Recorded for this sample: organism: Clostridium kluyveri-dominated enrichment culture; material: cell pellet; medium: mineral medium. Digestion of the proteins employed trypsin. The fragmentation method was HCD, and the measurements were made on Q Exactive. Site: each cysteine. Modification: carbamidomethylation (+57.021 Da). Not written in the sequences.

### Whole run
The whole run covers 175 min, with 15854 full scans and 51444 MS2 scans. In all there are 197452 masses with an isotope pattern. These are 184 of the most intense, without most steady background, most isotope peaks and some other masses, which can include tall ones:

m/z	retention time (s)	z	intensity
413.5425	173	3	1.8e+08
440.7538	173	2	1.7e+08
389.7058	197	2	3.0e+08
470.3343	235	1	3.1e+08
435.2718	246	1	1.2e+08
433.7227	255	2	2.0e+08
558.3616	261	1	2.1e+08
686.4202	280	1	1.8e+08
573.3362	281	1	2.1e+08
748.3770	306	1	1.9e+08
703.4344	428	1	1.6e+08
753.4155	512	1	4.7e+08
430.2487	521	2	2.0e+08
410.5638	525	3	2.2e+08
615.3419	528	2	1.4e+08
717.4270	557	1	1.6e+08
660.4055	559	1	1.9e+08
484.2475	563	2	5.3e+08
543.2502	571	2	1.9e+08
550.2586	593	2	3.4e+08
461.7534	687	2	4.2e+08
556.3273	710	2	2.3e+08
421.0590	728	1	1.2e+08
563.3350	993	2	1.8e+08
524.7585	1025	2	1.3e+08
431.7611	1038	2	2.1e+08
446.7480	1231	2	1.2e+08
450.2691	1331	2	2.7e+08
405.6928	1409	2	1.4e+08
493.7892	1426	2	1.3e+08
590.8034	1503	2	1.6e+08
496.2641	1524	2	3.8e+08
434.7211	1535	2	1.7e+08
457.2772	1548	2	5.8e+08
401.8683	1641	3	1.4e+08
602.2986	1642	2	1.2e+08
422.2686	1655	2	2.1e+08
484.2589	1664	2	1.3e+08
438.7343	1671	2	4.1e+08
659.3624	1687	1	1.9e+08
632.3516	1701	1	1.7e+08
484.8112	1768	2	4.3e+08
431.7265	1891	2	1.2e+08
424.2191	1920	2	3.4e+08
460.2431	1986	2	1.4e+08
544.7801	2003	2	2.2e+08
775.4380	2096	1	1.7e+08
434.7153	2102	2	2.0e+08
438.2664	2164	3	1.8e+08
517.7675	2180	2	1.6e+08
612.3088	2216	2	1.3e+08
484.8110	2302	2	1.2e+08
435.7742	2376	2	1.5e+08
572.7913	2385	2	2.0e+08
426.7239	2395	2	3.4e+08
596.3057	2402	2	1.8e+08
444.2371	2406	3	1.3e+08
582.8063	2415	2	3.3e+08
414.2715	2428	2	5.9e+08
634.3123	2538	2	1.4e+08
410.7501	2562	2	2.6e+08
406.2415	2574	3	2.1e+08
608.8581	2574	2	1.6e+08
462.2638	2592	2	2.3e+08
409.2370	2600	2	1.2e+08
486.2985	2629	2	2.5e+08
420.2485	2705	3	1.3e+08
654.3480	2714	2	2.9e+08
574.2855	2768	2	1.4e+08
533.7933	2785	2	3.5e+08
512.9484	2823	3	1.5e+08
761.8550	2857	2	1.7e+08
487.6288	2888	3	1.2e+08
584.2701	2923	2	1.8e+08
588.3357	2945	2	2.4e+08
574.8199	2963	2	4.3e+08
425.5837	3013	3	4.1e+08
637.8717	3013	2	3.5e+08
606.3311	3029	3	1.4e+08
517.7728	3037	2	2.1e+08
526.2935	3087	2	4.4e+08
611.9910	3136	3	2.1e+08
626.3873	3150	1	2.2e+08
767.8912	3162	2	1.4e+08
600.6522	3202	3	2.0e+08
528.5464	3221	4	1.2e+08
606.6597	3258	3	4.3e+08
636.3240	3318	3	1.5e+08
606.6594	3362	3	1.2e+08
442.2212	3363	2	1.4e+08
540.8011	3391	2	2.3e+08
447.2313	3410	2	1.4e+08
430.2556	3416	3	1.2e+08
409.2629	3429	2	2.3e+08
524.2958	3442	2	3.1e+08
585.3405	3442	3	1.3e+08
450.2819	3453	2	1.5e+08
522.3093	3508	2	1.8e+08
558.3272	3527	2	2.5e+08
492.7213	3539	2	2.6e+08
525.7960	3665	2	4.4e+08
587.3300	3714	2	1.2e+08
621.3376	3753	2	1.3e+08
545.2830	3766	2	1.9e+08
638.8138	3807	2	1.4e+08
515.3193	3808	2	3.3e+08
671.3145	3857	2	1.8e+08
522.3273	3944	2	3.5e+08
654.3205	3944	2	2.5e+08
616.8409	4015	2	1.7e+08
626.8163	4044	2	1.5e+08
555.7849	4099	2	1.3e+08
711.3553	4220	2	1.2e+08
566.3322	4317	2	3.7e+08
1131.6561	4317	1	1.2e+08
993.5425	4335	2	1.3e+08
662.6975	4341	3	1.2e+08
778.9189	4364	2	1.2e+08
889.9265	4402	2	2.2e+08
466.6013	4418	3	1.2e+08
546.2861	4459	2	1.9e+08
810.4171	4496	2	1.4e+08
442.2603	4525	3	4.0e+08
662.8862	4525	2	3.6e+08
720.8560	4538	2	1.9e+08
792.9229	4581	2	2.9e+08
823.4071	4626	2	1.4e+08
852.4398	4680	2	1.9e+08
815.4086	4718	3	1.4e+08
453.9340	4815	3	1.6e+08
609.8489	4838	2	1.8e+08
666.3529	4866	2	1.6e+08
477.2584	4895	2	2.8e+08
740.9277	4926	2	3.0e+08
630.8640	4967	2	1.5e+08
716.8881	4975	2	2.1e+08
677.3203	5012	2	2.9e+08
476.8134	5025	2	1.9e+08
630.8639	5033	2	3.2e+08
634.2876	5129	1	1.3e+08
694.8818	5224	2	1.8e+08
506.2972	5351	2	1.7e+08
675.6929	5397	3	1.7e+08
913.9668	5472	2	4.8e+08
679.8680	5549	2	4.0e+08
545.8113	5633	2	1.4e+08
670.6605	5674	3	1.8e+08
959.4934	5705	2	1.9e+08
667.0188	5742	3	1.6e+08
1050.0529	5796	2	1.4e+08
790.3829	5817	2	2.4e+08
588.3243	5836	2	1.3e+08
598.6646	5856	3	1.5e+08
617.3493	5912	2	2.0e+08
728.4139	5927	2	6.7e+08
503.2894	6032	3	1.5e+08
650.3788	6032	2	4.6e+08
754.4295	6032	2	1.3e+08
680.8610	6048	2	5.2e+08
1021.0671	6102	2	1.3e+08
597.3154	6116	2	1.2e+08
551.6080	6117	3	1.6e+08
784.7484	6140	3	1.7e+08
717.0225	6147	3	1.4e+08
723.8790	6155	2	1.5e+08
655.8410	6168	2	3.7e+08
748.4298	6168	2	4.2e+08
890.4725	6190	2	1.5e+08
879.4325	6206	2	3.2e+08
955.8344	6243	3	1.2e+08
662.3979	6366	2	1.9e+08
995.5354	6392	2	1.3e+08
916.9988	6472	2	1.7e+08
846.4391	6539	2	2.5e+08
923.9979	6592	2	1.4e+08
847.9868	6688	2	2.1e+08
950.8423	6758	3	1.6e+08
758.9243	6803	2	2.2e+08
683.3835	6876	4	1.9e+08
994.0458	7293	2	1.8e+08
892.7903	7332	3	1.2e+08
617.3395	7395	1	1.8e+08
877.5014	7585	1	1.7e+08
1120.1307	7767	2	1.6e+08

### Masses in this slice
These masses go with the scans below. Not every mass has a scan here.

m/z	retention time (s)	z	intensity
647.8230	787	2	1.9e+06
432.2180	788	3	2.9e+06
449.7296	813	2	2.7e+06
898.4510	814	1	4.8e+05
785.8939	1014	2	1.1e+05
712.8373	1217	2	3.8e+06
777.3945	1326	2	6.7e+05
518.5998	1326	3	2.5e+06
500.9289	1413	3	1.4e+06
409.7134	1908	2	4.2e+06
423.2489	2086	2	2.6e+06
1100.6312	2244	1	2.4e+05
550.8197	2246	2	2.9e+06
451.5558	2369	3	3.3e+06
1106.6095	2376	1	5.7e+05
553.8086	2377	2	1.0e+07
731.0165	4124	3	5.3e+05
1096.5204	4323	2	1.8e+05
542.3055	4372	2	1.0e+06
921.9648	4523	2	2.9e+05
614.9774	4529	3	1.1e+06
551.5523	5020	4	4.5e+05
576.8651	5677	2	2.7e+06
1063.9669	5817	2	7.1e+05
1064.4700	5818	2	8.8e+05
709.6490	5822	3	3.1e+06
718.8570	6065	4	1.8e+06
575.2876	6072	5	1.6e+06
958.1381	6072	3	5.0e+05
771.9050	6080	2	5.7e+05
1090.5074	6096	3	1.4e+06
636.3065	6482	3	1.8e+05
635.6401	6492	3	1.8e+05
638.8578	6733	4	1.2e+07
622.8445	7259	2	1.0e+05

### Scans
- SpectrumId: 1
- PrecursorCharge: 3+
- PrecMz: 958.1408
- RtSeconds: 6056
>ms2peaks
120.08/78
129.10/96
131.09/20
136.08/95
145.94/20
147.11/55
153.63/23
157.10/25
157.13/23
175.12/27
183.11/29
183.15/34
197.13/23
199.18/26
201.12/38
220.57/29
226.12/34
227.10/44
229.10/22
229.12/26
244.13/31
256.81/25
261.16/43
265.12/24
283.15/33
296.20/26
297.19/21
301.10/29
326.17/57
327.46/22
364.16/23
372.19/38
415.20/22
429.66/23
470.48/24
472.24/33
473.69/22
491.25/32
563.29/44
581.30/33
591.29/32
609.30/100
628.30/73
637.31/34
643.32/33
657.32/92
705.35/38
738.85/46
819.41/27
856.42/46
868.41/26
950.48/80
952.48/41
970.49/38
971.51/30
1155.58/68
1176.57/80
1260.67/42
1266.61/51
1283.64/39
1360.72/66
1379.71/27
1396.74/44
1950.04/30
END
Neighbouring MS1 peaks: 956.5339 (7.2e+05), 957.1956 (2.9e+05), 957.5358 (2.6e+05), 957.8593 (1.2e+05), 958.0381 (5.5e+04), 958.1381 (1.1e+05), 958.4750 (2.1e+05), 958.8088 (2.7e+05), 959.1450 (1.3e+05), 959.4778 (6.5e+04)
Possible identities: {"VGSVEHPMLPEHYIQWIEVHTENK": "confident"}
Interpreted peaks: 609.30 = b6 | 129.10 = a2 | 136.08 = Imm-Y | 657.32 = b12++ | 1176.57 = b11 | 950.48 = b9 | 628.30 = y5 | 1155.58 = y9 | 147.11 = y1 | 1266.61 = y10-NH3 | 738.85 = b13++ | 856.42 = y7 | 1396.74 = y11 | 227.10 = PE internal | 261.16 = y2 | 952.48 = b16++ | 1283.64 = y10 | 201.12 = VE-CO internal | 372.19 = y3-H2O | 226.12 = b3-H2O | 581.30 = a6 | 472.24 = b5 | 591.29 = b6-H2O | 491.25 = y4 | 244.13 = b3 | 1379.71 = y11-NH3 | 229.12 = VE internal | 157.10 = b2 | 364.16 = EHP internal | 229.10 = PM internal

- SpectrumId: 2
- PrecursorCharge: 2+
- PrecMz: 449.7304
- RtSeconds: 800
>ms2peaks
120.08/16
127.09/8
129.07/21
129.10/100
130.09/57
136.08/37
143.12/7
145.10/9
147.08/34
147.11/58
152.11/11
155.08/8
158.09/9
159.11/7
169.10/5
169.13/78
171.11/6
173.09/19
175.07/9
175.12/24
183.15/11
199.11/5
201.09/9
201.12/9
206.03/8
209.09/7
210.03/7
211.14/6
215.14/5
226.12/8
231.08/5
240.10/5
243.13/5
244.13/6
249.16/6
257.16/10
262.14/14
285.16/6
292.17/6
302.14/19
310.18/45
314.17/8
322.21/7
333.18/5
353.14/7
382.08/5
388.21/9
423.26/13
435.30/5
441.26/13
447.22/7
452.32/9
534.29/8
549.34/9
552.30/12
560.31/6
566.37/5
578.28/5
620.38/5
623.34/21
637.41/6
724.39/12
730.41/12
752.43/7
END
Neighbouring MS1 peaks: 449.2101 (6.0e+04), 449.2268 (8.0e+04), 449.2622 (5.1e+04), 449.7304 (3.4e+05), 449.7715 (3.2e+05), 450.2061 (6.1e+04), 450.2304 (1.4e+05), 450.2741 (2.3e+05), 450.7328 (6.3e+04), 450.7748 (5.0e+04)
Possible identities: {"SSTAEIYK": "confident"}
Interpreted peaks: 129.10 = y1-H2O | 147.11 = y1 | 130.09 = y1-NH3 | 310.18 = y2 | 136.08 = Imm-Y | 147.08 = a2 | 623.34 = y5 | 302.14 = TAE internal | 423.26 = y3 | 724.39 = y6 | 552.30 = y4 | 175.07 = b2 | 314.17 = AEI internal | 534.29 = y4-H2O | 292.17 = y2-H2O

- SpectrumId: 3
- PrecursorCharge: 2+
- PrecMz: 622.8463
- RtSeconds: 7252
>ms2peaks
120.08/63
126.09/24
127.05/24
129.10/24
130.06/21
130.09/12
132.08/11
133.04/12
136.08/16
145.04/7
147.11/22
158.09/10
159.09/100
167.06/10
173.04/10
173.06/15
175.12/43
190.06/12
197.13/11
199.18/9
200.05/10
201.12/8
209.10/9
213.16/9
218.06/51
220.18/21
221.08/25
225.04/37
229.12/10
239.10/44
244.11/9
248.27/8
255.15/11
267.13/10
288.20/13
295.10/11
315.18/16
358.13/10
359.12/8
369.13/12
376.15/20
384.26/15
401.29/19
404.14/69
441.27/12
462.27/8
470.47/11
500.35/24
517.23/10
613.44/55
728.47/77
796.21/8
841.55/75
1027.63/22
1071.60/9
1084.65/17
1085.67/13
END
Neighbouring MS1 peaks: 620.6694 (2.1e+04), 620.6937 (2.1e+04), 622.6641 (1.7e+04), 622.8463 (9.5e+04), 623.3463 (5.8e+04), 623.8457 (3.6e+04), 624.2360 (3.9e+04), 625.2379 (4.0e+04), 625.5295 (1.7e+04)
Possible identities: {"CGWLDLVLLR": "confident"}
Interpreted peaks: 159.09 = Imm-W | 728.47 = y6 | 841.55 = y7 | 404.14 = b3 | 613.44 = y5 | 218.06 = b2 | 175.12 = y1 | 500.35 = y4 | 1027.63 = y8 | 376.15 = a3 | 401.29 = y3 | 1084.65 = y9 | 384.26 = y3-NH3 | 288.20 = y2 | 190.06 = a2 | 133.04 = a1 | 441.27 = LDLV internal | 517.23 = b4 | 229.12 = LD internal | 200.05 = b2-H2O | 158.09 = y1-NH3 | 244.11 = GW internal | 213.16 = LV internal | 201.12 = LD-CO internal

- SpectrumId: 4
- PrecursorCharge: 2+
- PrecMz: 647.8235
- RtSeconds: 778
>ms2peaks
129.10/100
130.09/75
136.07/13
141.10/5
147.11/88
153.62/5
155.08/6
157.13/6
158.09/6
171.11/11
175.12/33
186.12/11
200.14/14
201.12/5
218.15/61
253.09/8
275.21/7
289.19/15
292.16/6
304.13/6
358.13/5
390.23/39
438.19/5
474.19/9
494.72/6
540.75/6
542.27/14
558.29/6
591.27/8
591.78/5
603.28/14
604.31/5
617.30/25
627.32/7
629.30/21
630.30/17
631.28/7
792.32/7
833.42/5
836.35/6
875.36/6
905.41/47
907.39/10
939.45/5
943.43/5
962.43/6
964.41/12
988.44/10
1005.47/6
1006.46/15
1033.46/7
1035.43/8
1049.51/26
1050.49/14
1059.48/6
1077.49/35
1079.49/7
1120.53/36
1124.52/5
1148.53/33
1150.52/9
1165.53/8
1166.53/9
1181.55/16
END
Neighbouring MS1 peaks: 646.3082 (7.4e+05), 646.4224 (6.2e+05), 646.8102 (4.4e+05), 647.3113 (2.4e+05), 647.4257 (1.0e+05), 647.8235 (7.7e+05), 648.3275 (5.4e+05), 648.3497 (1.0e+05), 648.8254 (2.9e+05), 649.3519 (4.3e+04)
Possible identities: {"IGGQDRYDTAAK": "confident"}
Interpreted peaks: 129.10 = y1-H2O | 147.11 = y1 | 130.09 = y1-NH3 | 218.15 = y2 | 905.41 = b8 | 390.23 = y4 | 1120.53 = a11 | 1077.49 = b10 | 1148.53 = b11 | 1049.51 = y9-H2O | 1181.55 = y11 | 1006.46 = b9 | 289.19 = y3 | 200.14 = a3 | 1050.49 = y9-NH3 | 136.07 = Imm-Y | 171.11 = b2 | 988.44 = b9-H2O | 591.27 = y11++ | 627.32 = b6 | 1059.48 = b10-H2O | 494.72 = b9-H2O++ | 358.13 = GGQD internal | 201.12 = y2-NH3 | 1124.52 = y10 | 939.45 = y8

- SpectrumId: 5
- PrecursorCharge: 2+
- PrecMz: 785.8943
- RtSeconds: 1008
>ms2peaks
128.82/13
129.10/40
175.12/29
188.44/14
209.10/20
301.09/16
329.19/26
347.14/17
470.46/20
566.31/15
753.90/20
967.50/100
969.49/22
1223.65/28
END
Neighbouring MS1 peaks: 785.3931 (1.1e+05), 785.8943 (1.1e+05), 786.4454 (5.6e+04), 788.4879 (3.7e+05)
Possible identities: {"M[Oxidation]AQGAKPGEGGQLPGR picked at isotope +1": "fairly confident"}
Interpreted peaks: 967.50 = y10 | 175.12 = y1 | 1223.65 = y13 | 329.19 = y3 | 347.14 = b3

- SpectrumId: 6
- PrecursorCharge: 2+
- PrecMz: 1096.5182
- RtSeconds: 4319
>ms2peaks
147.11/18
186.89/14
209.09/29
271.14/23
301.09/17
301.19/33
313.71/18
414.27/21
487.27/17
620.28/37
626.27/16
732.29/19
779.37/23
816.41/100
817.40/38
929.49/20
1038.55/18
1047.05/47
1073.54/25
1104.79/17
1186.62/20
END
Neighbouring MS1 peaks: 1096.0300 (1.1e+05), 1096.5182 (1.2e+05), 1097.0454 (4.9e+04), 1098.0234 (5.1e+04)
Possible identities: {"AAQVMM[Oxidation]ENNIGSLPVCQQGK picked at isotope +1": "tentative", "AAQVM[Oxidation]MENNIGSLPVCQQGK picked at isotope +1": "tentative"}
The peaks do not settle the modification site.
Interpreted peaks (first sequence): 816.41 = y7 | 620.28 = y5 | 1073.54 = y10 | 271.14 = b3 | 1186.62 = y11 | 929.49 = y8 | 147.11 = y1

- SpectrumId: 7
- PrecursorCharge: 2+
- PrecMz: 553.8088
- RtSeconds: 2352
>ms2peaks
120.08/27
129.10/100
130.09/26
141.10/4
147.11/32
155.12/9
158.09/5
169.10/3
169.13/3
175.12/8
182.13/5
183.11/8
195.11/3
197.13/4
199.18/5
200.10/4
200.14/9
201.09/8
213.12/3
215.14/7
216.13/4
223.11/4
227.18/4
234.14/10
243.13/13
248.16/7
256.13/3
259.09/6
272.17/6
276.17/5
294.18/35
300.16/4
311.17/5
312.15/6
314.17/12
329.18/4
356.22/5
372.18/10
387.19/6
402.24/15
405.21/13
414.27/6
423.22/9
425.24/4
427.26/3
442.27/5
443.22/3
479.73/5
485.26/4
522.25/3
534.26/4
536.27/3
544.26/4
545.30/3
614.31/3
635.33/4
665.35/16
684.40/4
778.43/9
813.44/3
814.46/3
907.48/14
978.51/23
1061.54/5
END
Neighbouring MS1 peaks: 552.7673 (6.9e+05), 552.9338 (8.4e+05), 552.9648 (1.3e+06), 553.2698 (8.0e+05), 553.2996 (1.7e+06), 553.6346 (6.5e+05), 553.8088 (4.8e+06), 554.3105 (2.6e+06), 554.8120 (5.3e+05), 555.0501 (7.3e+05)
Possible identities: {"KAEIIEEFK": "confident"}
Interpreted peaks: 129.10 = y1-H2O | 294.18 = y2 | 147.11 = y1 | 120.08 = Imm-F | 130.09 = y1-NH3 | 978.51 = y8 | 665.35 = y5 | 907.48 = y7 | 243.13 = EI internal | 405.21 = y3-H2O | 314.17 = AEI internal | 372.18 = IEE internal | 200.14 = b2 | 423.22 = y3 | 778.43 = y6 | 183.11 = b2-NH3 | 201.09 = AE internal | 215.14 = EI-CO internal | 259.09 = EE internal | 414.27 = a4 | 312.15 = b3-NH3 | 199.18 = II-CO internal | 311.17 = b3-H2O | 442.27 = b4 | 276.17 = y2-H2O | 356.22 = EII internal | 182.13 = b2-H2O | 329.18 = b3 | 684.40 = b6 | 485.26 = EIIE internal | 534.26 = y4-H2O | 227.18 = II internal | 425.24 = b4-NH3 | 813.44 = b7 | 213.12 = b4-NH3++ | 545.30 = precursor-NH3++ | 427.26 = AEII internal

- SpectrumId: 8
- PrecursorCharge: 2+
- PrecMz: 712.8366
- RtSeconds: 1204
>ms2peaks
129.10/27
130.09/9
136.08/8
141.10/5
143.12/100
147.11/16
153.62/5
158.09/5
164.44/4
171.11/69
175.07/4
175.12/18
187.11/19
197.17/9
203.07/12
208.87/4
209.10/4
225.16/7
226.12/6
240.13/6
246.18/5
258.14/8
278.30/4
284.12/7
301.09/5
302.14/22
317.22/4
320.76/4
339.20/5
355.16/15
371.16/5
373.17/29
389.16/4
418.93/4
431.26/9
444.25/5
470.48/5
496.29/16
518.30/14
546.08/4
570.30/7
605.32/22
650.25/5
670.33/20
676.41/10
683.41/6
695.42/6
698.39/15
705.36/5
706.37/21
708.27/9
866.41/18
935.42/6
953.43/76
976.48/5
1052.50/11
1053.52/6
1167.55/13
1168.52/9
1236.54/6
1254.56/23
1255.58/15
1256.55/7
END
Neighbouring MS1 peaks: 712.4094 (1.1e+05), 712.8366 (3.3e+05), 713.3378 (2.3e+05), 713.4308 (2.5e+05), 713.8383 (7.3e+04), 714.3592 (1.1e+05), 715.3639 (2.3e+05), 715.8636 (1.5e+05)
Possible identities: {"AVSDVSCTSSNAVK": "confident"}
Interpreted peaks: 143.12 = a2 | 953.43 = y9 | 171.11 = b2 | 373.17 = b4 | 129.10 = y1-H2O | 1254.56 = y12 | 302.14 = VSD internal | 605.32 = y6 | 706.37 = y7 | 187.11 = VS internal | 866.41 = y8 | 147.11 = y1 | 355.16 = b4-H2O | 518.30 = y5 | 1167.55 = y11 | 203.07 = SD internal | 1052.50 = y10 | 130.09 = y1-NH3 | 431.26 = y4 | 258.14 = b3 | 284.12 = VSD-H2O internal | 240.13 = b3-H2O | 935.42 = y9-H2O | 1236.54 = y12-H2O | 246.18 = y2 | 389.16 = SDVS internal | 317.22 = y3 | 175.07 = SS internal

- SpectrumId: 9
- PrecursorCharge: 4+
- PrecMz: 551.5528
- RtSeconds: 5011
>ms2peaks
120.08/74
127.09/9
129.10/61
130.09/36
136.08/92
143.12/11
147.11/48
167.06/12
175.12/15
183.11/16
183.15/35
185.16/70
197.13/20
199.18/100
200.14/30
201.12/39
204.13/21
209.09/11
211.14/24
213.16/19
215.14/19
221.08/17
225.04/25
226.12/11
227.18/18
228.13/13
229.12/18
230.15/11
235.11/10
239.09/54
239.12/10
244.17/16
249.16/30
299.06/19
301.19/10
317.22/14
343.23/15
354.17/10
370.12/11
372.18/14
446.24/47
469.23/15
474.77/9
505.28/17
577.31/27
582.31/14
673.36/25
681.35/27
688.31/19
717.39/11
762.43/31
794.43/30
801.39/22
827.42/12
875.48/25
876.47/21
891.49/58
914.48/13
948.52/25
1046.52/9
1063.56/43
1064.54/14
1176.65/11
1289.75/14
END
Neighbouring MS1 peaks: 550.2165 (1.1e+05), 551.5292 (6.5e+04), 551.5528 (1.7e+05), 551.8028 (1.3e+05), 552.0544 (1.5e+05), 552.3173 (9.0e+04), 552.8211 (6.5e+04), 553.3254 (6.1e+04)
Possible identities: {"IIGATHSAYLLDSVTRPNFK": "fairly confident"}
Interpreted peaks: 199.18 = a2 | 136.08 = Imm-Y | 120.08 = Imm-F | 129.10 = y1-H2O | 147.11 = y1 | 1063.56 = y9 | 130.09 = y1-NH3 | 762.43 = y6 | 948.52 = y8 | 227.18 = b2 | 505.28 = y4 | 914.48 = b9 | 1176.65 = y10 | 474.77 = y8++ | 1046.52 = y9-NH3

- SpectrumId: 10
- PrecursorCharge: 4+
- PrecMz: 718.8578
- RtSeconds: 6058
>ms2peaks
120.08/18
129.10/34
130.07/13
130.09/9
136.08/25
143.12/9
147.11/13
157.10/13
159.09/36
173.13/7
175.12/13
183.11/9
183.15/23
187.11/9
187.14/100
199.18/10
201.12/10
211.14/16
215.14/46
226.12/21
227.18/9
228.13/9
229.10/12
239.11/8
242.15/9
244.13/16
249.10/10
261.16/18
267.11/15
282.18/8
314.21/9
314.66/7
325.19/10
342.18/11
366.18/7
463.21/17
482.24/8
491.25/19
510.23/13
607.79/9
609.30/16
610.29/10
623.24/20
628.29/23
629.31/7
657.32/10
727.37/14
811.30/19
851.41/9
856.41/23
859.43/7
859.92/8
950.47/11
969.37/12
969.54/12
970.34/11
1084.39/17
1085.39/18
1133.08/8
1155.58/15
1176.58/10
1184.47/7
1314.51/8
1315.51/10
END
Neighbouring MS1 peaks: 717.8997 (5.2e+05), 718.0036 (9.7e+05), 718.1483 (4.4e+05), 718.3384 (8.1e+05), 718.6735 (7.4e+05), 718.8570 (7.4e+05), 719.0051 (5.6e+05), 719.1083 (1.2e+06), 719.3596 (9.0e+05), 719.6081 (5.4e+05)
The same neutral mass as scan 1, at another charge and at about the same time. Shared peaks include that scan's b9, b11, b12++, y1, y2, y4, y7 and y9.
Possible identities: {"VGSVEHPMLPEHYIQWIEVHTENK": "confident"}
Interpreted peaks: 159.09 = Imm-W | 129.10 = a2 | 136.08 = Imm-Y | 856.41 = y7 | 226.12 = b3-H2O | 491.25 = y4 | 261.16 = y2 | 609.30 = b6 | 244.13 = b3 | 1155.58 = y9 | 727.37 = y6 | 147.11 = y1 | 157.10 = b2 | 950.47 = b9 | 342.18 = PML internal | 1176.58 = b11 | 657.32 = b12++ | 610.29 = y5-H2O | 325.19 = b4-H2O | 130.09 = y1-NH3 | 366.18 = VEH internal | 859.43 = b15++ | 314.66 = y5++
Further peaks fit a co-eluting peptide: TIVSLNPIMVDGTGMCGACR (3+, m/z 718.01): 175.12 = y1 | 215.14 = b2 | 314.21 = b3 | 463.21 = y4 | 623.24 = y5 | 811.30 = y7 | 969.37 = y9 | 969.54 = b9 | 1084.39 = y10 | 1314.51 = y12

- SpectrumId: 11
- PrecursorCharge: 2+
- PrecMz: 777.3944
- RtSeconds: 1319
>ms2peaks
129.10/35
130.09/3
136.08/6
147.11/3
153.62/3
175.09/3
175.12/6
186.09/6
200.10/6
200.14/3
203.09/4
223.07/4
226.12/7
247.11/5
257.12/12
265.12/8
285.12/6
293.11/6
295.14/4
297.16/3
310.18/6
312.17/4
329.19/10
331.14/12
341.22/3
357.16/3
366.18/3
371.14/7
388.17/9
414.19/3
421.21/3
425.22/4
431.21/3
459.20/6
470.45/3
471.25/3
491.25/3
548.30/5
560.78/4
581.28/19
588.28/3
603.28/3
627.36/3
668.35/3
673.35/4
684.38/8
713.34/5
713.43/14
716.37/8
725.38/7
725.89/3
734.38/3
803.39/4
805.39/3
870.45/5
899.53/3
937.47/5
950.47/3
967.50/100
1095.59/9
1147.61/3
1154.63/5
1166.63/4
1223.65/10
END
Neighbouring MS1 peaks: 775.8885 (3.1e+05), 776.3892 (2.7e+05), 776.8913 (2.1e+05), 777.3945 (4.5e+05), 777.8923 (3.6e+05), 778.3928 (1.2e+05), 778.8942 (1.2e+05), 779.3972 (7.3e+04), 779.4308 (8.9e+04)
Possible identities: {"MAQGAKPGEGGQLPGR": "confident"}
Interpreted peaks: 967.50 = y10 | 257.12 = AQG internal | 331.14 = b3 | 1223.65 = y13 | 329.19 = y3 | 388.17 = b4 | 1095.59 = y11 | 684.38 = y7 | 371.14 = b4-NH3 | 186.09 = QG internal | 459.20 = b5 | 175.12 = y1 | 200.10 = AQ internal | 870.45 = y9 | 548.30 = y11++ | 312.17 = y3-NH3 | 1166.63 = y12 | 203.09 = b2 | 200.14 = AK internal | 950.47 = y10-NH3 | 175.09 = a2 | 627.36 = y6 | 431.21 = a5

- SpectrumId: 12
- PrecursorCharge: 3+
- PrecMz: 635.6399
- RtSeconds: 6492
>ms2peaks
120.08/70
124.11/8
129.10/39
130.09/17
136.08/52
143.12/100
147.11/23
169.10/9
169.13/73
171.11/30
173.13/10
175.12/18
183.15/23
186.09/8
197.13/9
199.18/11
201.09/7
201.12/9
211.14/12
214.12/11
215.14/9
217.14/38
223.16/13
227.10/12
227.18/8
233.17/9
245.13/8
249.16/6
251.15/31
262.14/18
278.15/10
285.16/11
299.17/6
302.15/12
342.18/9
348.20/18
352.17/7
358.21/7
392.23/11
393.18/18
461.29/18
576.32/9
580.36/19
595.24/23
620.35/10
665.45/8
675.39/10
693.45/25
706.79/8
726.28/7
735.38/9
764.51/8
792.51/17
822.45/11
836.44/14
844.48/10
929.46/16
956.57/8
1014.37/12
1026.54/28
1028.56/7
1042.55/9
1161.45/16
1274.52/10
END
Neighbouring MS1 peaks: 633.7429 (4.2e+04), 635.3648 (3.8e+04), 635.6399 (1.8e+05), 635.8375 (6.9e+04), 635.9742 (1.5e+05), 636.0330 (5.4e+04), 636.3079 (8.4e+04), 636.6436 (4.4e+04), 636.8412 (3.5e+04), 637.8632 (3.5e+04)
Possible identities: {"GILPIHLFCQMSDMDK": "confident"}
Interpreted peaks: 143.12 = a2 | 120.08 = Imm-F | 129.10 = y1-H2O | 171.11 = b2 | 147.11 = y1 | 595.24 = y5 | 262.14 = y2 | 461.29 = LPIH internal | 348.20 = PIH internal | 393.18 = y3 | 130.09 = y1-NH3 | 1161.45 = y9 | 1014.37 = y8 | 1274.52 = y10 | 726.28 = y6

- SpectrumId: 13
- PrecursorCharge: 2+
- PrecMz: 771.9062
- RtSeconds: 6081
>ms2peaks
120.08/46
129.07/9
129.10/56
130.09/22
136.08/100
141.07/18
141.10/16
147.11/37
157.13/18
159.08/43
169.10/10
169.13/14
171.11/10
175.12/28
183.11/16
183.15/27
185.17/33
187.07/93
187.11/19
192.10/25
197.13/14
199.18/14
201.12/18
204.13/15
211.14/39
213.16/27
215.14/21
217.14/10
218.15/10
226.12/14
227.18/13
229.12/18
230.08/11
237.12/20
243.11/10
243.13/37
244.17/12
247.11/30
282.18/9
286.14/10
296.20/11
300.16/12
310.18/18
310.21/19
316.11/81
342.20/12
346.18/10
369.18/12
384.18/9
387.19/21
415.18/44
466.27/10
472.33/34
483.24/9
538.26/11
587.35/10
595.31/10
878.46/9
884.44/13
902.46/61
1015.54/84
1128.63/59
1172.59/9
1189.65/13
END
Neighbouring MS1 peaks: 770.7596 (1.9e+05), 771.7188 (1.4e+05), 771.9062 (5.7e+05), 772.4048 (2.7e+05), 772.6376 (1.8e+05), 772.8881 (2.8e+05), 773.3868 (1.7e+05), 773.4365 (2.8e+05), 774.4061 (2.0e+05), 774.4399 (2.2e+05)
Possible identities: {"GEEVIIEGEDLLAR": "confident"}
Interpreted peaks: 187.07 = b2 | 1015.54 = y9 | 316.11 = b3 | 902.46 = y8 | 1128.63 = y10 | 415.18 = b4 | 159.08 = a2 | 472.33 = y4 | 175.12 = y1 | 387.19 = a4 | 884.44 = y8-H2O | 342.20 = EVI internal | 300.16 = IEG internal | 587.35 = y5

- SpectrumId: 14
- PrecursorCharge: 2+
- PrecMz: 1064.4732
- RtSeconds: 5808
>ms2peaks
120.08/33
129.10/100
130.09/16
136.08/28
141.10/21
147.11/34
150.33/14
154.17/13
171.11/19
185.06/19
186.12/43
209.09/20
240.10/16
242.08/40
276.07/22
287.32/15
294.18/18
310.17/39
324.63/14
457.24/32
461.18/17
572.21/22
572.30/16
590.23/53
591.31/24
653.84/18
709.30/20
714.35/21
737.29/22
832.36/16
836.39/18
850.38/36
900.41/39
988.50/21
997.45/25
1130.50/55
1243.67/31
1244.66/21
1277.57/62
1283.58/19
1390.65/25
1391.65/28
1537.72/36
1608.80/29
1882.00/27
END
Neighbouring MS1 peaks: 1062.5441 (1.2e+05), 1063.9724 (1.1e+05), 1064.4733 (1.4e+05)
Possible identities: {"DCGKEFIFTEGEQEFYK picked at isotope +1": "confident"}
Interpreted peaks: 129.10 = y1-H2O | 1277.57 = y10 | 1130.50 = y9 | 590.23 = b5 | 186.12 = GK internal | 310.17 = y2 | 900.41 = y7 | 850.38 = b7 | 1537.72 = y12 | 147.11 = y1 | 120.08 = Imm-F | 457.24 = y3 | 136.08 = Imm-Y | 1391.65 = y11 isotope | 1390.65 = y11 | 997.45 = b8 | 572.21 = b5-H2O | 276.07 = b2 | 737.29 = b6 | 714.35 = y5 | 709.30 = a6 | 461.18 = b4 | 832.36 = b7-H2O | 130.09 = y1-NH3

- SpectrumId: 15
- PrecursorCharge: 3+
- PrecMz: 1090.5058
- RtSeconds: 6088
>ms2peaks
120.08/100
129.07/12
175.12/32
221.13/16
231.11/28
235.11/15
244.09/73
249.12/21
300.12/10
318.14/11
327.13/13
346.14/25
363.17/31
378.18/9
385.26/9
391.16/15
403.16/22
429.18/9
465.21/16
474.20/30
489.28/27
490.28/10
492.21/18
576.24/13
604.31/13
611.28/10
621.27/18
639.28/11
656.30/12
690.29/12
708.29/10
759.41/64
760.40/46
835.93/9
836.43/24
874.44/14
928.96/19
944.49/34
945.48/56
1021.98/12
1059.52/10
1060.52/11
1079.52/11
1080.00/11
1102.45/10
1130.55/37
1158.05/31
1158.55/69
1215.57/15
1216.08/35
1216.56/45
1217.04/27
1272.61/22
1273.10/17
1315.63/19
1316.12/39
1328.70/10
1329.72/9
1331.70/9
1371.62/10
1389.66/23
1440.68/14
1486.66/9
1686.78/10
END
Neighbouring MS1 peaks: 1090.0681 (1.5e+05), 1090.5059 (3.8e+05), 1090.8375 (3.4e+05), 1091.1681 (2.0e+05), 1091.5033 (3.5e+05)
Possible identities: {"AGDFTFSIDGTN[Deamidated]ADADRADVVADANGVNNTVR": "fairly confident"}
Interpreted peaks: 120.08 = Imm-F | 244.09 = b3 | 1158.55 = y23++ | 759.41 = y7 | 1316.12 = y26++ | 1130.55 = y11 | 1216.08 = y24++ | 944.49 = y9 | 175.12 = y1 | 363.17 = a4 | 474.20 = b5-H2O | 231.11 = FT-H2O internal | 489.28 = y4 | 1389.66 = y27++ | 1272.61 = y25++ | 249.12 = FT internal | 928.96 = y18++ | 492.21 = b5 | 621.27 = b6-H2O | 221.13 = FT-CO internal | 235.11 = FS internal | 391.16 = b4 | 129.07 = b2 | 1060.52 = y10 isotope | 1079.52 = y21++ | 639.28 = b6 | 1328.70 = y13 | 708.29 = b7-H2O | 1059.52 = y10 | 835.93 = y16++

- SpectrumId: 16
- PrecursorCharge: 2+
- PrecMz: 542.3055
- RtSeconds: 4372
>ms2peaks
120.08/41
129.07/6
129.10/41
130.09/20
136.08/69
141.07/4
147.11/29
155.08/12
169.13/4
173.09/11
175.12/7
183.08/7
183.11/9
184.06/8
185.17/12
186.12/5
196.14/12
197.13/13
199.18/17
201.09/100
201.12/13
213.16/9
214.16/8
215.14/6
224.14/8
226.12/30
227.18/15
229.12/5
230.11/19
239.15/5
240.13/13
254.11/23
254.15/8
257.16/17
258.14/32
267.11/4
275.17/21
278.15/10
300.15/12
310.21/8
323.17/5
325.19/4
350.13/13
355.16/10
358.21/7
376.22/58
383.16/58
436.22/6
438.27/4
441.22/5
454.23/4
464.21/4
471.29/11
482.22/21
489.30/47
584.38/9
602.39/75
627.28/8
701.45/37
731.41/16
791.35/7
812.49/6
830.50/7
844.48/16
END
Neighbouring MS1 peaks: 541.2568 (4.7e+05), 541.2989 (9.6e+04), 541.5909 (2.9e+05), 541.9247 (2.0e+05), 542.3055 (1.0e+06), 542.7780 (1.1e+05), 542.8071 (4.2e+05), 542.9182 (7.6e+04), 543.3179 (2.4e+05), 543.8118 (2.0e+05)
Possible identities: {"[Gln->pyro-Glu]-QAAEVLLTQK": "confident"}
Interpreted peaks: 201.09 = AE internal | 602.39 = y5 | 376.22 = y3 | 383.16 = b4 | 489.30 = y4 | 129.10 = y1-H2O | 701.45 = y6 | 258.14 = y2-NH3 | 226.12 = a3 | 147.11 = y1 | 254.11 = b3 | 275.17 = y2 | 482.22 = b5 | 130.09 = y1-NH3 | 230.11 = TQ internal | 199.18 = LL-CO internal | 257.16 = y2-H2O | 227.18 = LL internal | 201.12 = EV-CO internal | 197.13 = LT-H2O internal | 155.08 = a2 | 185.17 = VL-CO internal | 300.15 = AEV internal | 173.09 = AE-CO internal | 471.29 = y4-H2O | 355.16 = a4 | 213.16 = VL internal | 584.38 = y5-H2O | 358.21 = y3-H2O | 830.50 = y7 | 183.08 = b2 | 215.14 = LT internal | 812.49 = y7-H2O | 229.12 = EV internal | 464.21 = b5-H2O | 454.23 = a5

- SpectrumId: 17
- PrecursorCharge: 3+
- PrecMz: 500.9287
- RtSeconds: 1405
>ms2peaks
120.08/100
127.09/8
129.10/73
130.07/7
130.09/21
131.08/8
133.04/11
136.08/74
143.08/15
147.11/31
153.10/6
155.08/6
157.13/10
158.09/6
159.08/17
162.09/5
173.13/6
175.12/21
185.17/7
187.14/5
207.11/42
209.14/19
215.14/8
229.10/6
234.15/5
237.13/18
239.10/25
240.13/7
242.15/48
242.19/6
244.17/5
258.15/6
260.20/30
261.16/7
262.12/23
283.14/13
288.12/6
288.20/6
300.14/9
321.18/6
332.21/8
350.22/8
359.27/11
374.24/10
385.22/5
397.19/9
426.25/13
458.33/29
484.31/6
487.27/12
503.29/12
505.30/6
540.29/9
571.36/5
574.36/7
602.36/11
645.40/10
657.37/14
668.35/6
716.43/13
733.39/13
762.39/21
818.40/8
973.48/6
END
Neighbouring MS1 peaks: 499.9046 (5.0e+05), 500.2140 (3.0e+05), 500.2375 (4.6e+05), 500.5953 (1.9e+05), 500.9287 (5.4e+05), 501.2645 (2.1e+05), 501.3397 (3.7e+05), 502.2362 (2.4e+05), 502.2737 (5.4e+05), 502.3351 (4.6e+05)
Possible identities: {"RTPANQACVTNLR": "fairly confident"}
Interpreted peaks: 175.12 = y1 | 762.39 = y6 | 426.25 = b4 | 503.29 = y4 | 602.36 = y5 | 133.04 = Imm-C(cam) | 540.29 = b5 | 668.35 = b6 | 288.20 = y2 | 258.15 = b2 | 158.09 = y1-NH3 | 385.22 = y3-NH3

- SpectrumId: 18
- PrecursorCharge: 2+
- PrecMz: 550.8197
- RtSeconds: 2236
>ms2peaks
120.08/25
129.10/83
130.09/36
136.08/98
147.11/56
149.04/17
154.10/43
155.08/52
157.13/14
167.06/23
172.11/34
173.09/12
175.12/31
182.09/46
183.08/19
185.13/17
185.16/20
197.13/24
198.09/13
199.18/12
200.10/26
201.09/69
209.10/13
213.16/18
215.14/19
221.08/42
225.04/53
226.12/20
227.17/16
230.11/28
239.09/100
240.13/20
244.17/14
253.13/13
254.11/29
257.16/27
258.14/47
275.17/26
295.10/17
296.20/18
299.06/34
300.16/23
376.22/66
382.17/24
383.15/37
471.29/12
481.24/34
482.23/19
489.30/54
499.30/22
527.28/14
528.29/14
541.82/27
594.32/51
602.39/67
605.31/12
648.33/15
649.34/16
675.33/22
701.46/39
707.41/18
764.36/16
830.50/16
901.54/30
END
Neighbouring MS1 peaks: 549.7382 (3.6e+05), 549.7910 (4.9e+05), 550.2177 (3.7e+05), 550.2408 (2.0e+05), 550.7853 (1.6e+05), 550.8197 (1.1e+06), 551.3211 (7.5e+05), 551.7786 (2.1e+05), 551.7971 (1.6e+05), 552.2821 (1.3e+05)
Compared with scan 16, this peptide measures about 17.03 Da heavier. The peaks in common include scan 16's y1, y2, y3, y4, y5, y6 and y7. Shifted by that mass: that scan's b2 to 200.10.
Possible identities: {"QAAEVLLTQK": "confident"}
Interpreted peaks: 129.10 = y1-H2O | 201.09 = AE internal | 602.39 = y5 | 376.22 = y3 | 147.11 = y1 | 489.30 = y4 | 594.32 = b6-H2O | 258.14 = y2-NH3 | 182.09 = b2-H2O | 701.46 = y6 | 383.15 = b4-NH3 | 130.09 = y1-NH3 | 481.24 = b5-H2O | 172.11 = a2 | 901.54 = y8 | 254.11 = b3-NH3 | 230.11 = TQ internal | 257.16 = y2-H2O | 541.82 = precursor-H2O++ | 275.17 = y2 | 200.10 = b2 | 197.13 = LT-H2O internal | 382.17 = b4-H2O | 300.16 = AEV internal | 185.16 = VL-CO internal | 482.23 = b5-NH3 | 183.08 = b2-NH3 | 215.14 = LT internal | 213.16 = VL internal | 707.41 = b7-H2O | 830.50 = y7 | 227.17 = LL internal | 253.13 = b3-H2O | 173.09 = AE-CO internal | 199.18 = LL-CO internal | 471.29 = y4-H2O

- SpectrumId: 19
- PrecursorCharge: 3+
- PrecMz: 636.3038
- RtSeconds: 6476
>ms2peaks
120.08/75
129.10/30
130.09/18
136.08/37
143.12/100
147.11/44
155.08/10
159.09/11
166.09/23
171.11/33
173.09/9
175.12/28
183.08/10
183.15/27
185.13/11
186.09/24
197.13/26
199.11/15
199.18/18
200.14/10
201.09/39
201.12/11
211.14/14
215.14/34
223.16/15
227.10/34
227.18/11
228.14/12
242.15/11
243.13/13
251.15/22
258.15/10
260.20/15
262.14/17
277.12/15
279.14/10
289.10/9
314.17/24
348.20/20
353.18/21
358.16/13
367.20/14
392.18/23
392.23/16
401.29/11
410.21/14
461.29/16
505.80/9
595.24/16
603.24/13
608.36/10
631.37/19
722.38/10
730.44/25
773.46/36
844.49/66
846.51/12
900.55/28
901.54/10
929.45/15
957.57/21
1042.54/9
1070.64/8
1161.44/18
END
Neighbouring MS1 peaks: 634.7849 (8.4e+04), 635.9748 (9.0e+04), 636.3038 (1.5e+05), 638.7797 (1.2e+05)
Possible identities: {"GILPIHLFCQMSDMDK picked at isotope +2": "tentative", "GILPIHLFCQ[Deamidated]MSDMDK picked at isotope +1": "doubtful"}
The extra dalton could be deamidation or an isotope peak.
Interpreted peaks (first sequence): 143.12 = a2 | 120.08 = Imm-F | 147.11 = y1 | 171.11 = b2 | 129.10 = y1-H2O | 348.20 = PIH internal | 1161.44 = y9 | 130.09 = y1-NH3 | 262.14 = y2 | 595.24 = y5 | 461.29 = LPIH internal | 608.36 = PIHLF internal

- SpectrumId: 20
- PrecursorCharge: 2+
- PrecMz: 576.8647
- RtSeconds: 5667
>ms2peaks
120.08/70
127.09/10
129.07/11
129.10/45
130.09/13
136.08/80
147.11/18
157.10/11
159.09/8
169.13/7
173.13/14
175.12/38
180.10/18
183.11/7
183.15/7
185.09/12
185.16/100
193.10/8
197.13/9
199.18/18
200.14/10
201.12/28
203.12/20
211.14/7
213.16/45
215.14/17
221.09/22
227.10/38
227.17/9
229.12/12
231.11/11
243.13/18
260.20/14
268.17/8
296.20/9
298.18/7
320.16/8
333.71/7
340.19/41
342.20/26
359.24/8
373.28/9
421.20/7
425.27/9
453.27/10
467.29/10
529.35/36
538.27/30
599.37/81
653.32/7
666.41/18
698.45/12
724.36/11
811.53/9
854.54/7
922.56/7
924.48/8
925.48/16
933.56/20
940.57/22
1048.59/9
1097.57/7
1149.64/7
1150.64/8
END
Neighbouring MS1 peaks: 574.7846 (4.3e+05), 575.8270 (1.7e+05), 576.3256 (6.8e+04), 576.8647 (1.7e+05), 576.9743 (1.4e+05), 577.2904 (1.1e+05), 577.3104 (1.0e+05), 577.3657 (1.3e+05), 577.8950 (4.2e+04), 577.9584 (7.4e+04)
Possible identities: {"LVELVPEIIK": "confident"}
Interpreted peaks: 185.16 = a2 | 599.37 = y5 | 129.10 = y1-H2O | 213.16 = b2 | 340.19 = PEI internal | 342.20 = b3 | 940.57 = y8 | 147.11 = y1 | 260.20 = y2 | 130.09 = y1-NH3 | 698.45 = y6 | 453.27 = PEII internal | 373.28 = y3 | 811.53 = y7 | 922.56 = y8-H2O

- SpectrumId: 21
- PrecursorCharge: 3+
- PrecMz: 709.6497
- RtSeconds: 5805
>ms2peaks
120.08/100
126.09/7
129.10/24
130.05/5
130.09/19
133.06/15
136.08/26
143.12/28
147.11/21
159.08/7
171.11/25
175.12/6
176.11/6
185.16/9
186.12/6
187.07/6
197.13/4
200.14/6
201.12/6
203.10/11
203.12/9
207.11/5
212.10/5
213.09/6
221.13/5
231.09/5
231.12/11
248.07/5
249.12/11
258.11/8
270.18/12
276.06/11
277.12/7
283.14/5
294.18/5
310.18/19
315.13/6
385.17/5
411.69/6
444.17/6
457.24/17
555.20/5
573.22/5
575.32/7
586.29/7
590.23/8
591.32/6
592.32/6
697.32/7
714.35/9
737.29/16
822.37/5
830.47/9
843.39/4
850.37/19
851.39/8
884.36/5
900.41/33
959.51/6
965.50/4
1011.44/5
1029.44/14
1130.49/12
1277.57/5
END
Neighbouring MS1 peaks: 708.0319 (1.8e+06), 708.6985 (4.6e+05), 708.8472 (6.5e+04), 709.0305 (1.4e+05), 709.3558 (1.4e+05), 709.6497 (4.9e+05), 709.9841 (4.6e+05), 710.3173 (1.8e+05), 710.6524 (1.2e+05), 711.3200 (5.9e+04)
Possible identities: {"DCGKEFIFTEGEQEFYK": "confident"}
Interpreted peaks: 120.08 = Imm-F | 900.41 = y7 | 136.08 = Imm-Y | 129.10 = y1-H2O | 147.11 = y1 | 310.18 = y2 | 130.09 = y1-NH3 | 850.37 = b7 | 457.24 = y3 | 737.29 = b6 | 1029.44 = y8 | 1130.49 = y9 | 249.12 = FT internal | 276.06 = b2 | 714.35 = y5 | 258.11 = EQ internal | 590.23 = b5 | 277.12 = EF internal | 586.29 = y4 | 697.32 = y5-NH3 | 159.08 = EG-CO internal | 444.17 = EGEQ internal | 186.12 = GK internal | 187.07 = EG internal | 315.13 = GEQ internal | 221.13 = FT-CO internal | 231.09 = b4++ | 1011.44 = y8-H2O | 1277.57 = y10 | 248.07 = a2 | 843.39 = y6

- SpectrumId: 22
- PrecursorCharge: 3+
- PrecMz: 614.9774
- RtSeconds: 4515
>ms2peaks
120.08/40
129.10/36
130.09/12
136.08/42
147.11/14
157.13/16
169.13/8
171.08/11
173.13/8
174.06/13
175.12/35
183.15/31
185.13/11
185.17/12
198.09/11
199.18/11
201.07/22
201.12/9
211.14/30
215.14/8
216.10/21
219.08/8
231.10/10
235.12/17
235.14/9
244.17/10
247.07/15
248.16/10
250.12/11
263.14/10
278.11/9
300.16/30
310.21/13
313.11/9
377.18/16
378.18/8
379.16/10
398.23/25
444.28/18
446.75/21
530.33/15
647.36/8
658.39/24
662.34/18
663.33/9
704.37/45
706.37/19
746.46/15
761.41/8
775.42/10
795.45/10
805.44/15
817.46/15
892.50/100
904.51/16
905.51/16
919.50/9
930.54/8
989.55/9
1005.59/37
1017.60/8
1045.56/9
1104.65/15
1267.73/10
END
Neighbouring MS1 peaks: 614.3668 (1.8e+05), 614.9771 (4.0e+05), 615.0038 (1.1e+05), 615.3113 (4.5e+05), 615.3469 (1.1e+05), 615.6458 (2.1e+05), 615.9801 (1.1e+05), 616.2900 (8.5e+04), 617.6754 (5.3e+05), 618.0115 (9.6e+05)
Possible identities: {"MDNTNYVLPHQLIER": "confident"}
Interpreted peaks: 892.50 = y7 | 136.08 = Imm-Y | 1005.59 = y8 | 175.12 = y1 | 398.23 = y6++ | 658.39 = y5 | 446.75 = y7++ | 377.18 = NYV internal | 247.07 = b2 | 1104.65 = y9 | 530.33 = y4 | 310.21 = VLP internal | 379.16 = TNY internal | 795.45 = y6 | 219.08 = a2

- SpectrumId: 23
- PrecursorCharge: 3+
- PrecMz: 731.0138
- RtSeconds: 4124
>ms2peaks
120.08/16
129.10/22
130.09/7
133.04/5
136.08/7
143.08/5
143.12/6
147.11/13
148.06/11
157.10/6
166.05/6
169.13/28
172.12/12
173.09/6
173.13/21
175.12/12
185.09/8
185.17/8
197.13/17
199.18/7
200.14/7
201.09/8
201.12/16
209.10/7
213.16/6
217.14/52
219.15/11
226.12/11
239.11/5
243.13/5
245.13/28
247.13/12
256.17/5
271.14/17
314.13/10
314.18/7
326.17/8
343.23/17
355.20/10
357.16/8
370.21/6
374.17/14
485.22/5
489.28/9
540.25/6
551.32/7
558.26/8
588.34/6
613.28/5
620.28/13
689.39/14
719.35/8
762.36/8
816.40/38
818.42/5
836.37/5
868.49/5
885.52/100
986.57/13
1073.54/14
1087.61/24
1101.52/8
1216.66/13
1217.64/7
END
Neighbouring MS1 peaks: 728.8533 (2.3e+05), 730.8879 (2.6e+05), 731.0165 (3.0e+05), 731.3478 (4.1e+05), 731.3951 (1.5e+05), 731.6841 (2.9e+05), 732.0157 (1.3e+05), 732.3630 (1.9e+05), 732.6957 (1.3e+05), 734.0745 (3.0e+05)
Possible identities: {"AAQVMM[Oxidation]ENNIGSLPVCQQGK": "tentative", "AAQVM[Oxidation]MENNIGSLPVCQQGK": "tentative"}
The peaks do not settle the modification site.
Interpreted peaks (first sequence): 816.40 = y7 | 129.10 = y1-H2O | 271.14 = b3 | 1073.54 = y10 | 620.28 = y5 | 147.11 = y1 | 719.35 = y6 | 130.09 = y1-NH3 | 370.21 = b4 | 133.04 = Imm-C(cam) | 143.08 = b2

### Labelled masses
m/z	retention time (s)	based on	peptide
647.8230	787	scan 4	IGGQDRYDTAAK
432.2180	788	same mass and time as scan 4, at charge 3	IGGQDRYDTAAK
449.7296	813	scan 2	SSTAEIYK
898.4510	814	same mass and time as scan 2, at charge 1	SSTAEIYK
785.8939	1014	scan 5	M[Oxidation]AQGAKPGEGGQLPGR picked at isotope +1
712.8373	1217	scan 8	AVSDVSCTSSNAVK
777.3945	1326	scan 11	MAQGAKPGEGGQLPGR
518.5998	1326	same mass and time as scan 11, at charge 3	MAQGAKPGEGGQLPGR
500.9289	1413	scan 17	RTPANQACVTNLR
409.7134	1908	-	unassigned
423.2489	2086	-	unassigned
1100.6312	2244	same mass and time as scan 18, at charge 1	QAAEVLLTQK
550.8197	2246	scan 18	QAAEVLLTQK
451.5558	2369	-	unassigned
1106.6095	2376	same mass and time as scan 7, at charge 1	KAEIIEEFK
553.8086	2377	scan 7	KAEIIEEFK
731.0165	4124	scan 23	AAQVMM[Oxidation]ENNIGSLPVCQQGK (site uncertain)
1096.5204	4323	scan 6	AAQVMM[Oxidation]ENNIGSLPVCQQGK picked at isotope +1 (site uncertain)
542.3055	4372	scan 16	[Gln->pyro-Glu]-QAAEVLLTQK
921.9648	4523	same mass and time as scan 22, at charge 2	MDNTNYVLPHQLIER
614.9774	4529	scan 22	MDNTNYVLPHQLIER
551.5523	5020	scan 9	IIGATHSAYLLDSVTRPNFK
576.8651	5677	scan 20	LVELVPEIIK
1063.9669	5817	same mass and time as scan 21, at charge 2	DCGKEFIFTEGEQEFYK
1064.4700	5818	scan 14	DCGKEFIFTEGEQEFYK picked at isotope +1
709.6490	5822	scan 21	DCGKEFIFTEGEQEFYK
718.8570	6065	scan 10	VGSVEHPMLPEHYIQWIEVHTENK
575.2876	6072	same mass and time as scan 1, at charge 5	VGSVEHPMLPEHYIQWIEVHTENK
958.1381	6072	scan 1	VGSVEHPMLPEHYIQWIEVHTENK
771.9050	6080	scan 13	GEEVIIEGEDLLAR
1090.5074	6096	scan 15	AGDFTFSIDGTN[Deamidated]ADADRADVVADANGVNNTVR
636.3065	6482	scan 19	GILPIHLFCQMSDMDK picked at isotope +2 (uncertain)
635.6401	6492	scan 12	GILPIHLFCQMSDMDK
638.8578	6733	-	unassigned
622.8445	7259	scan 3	CGWLDLVLLR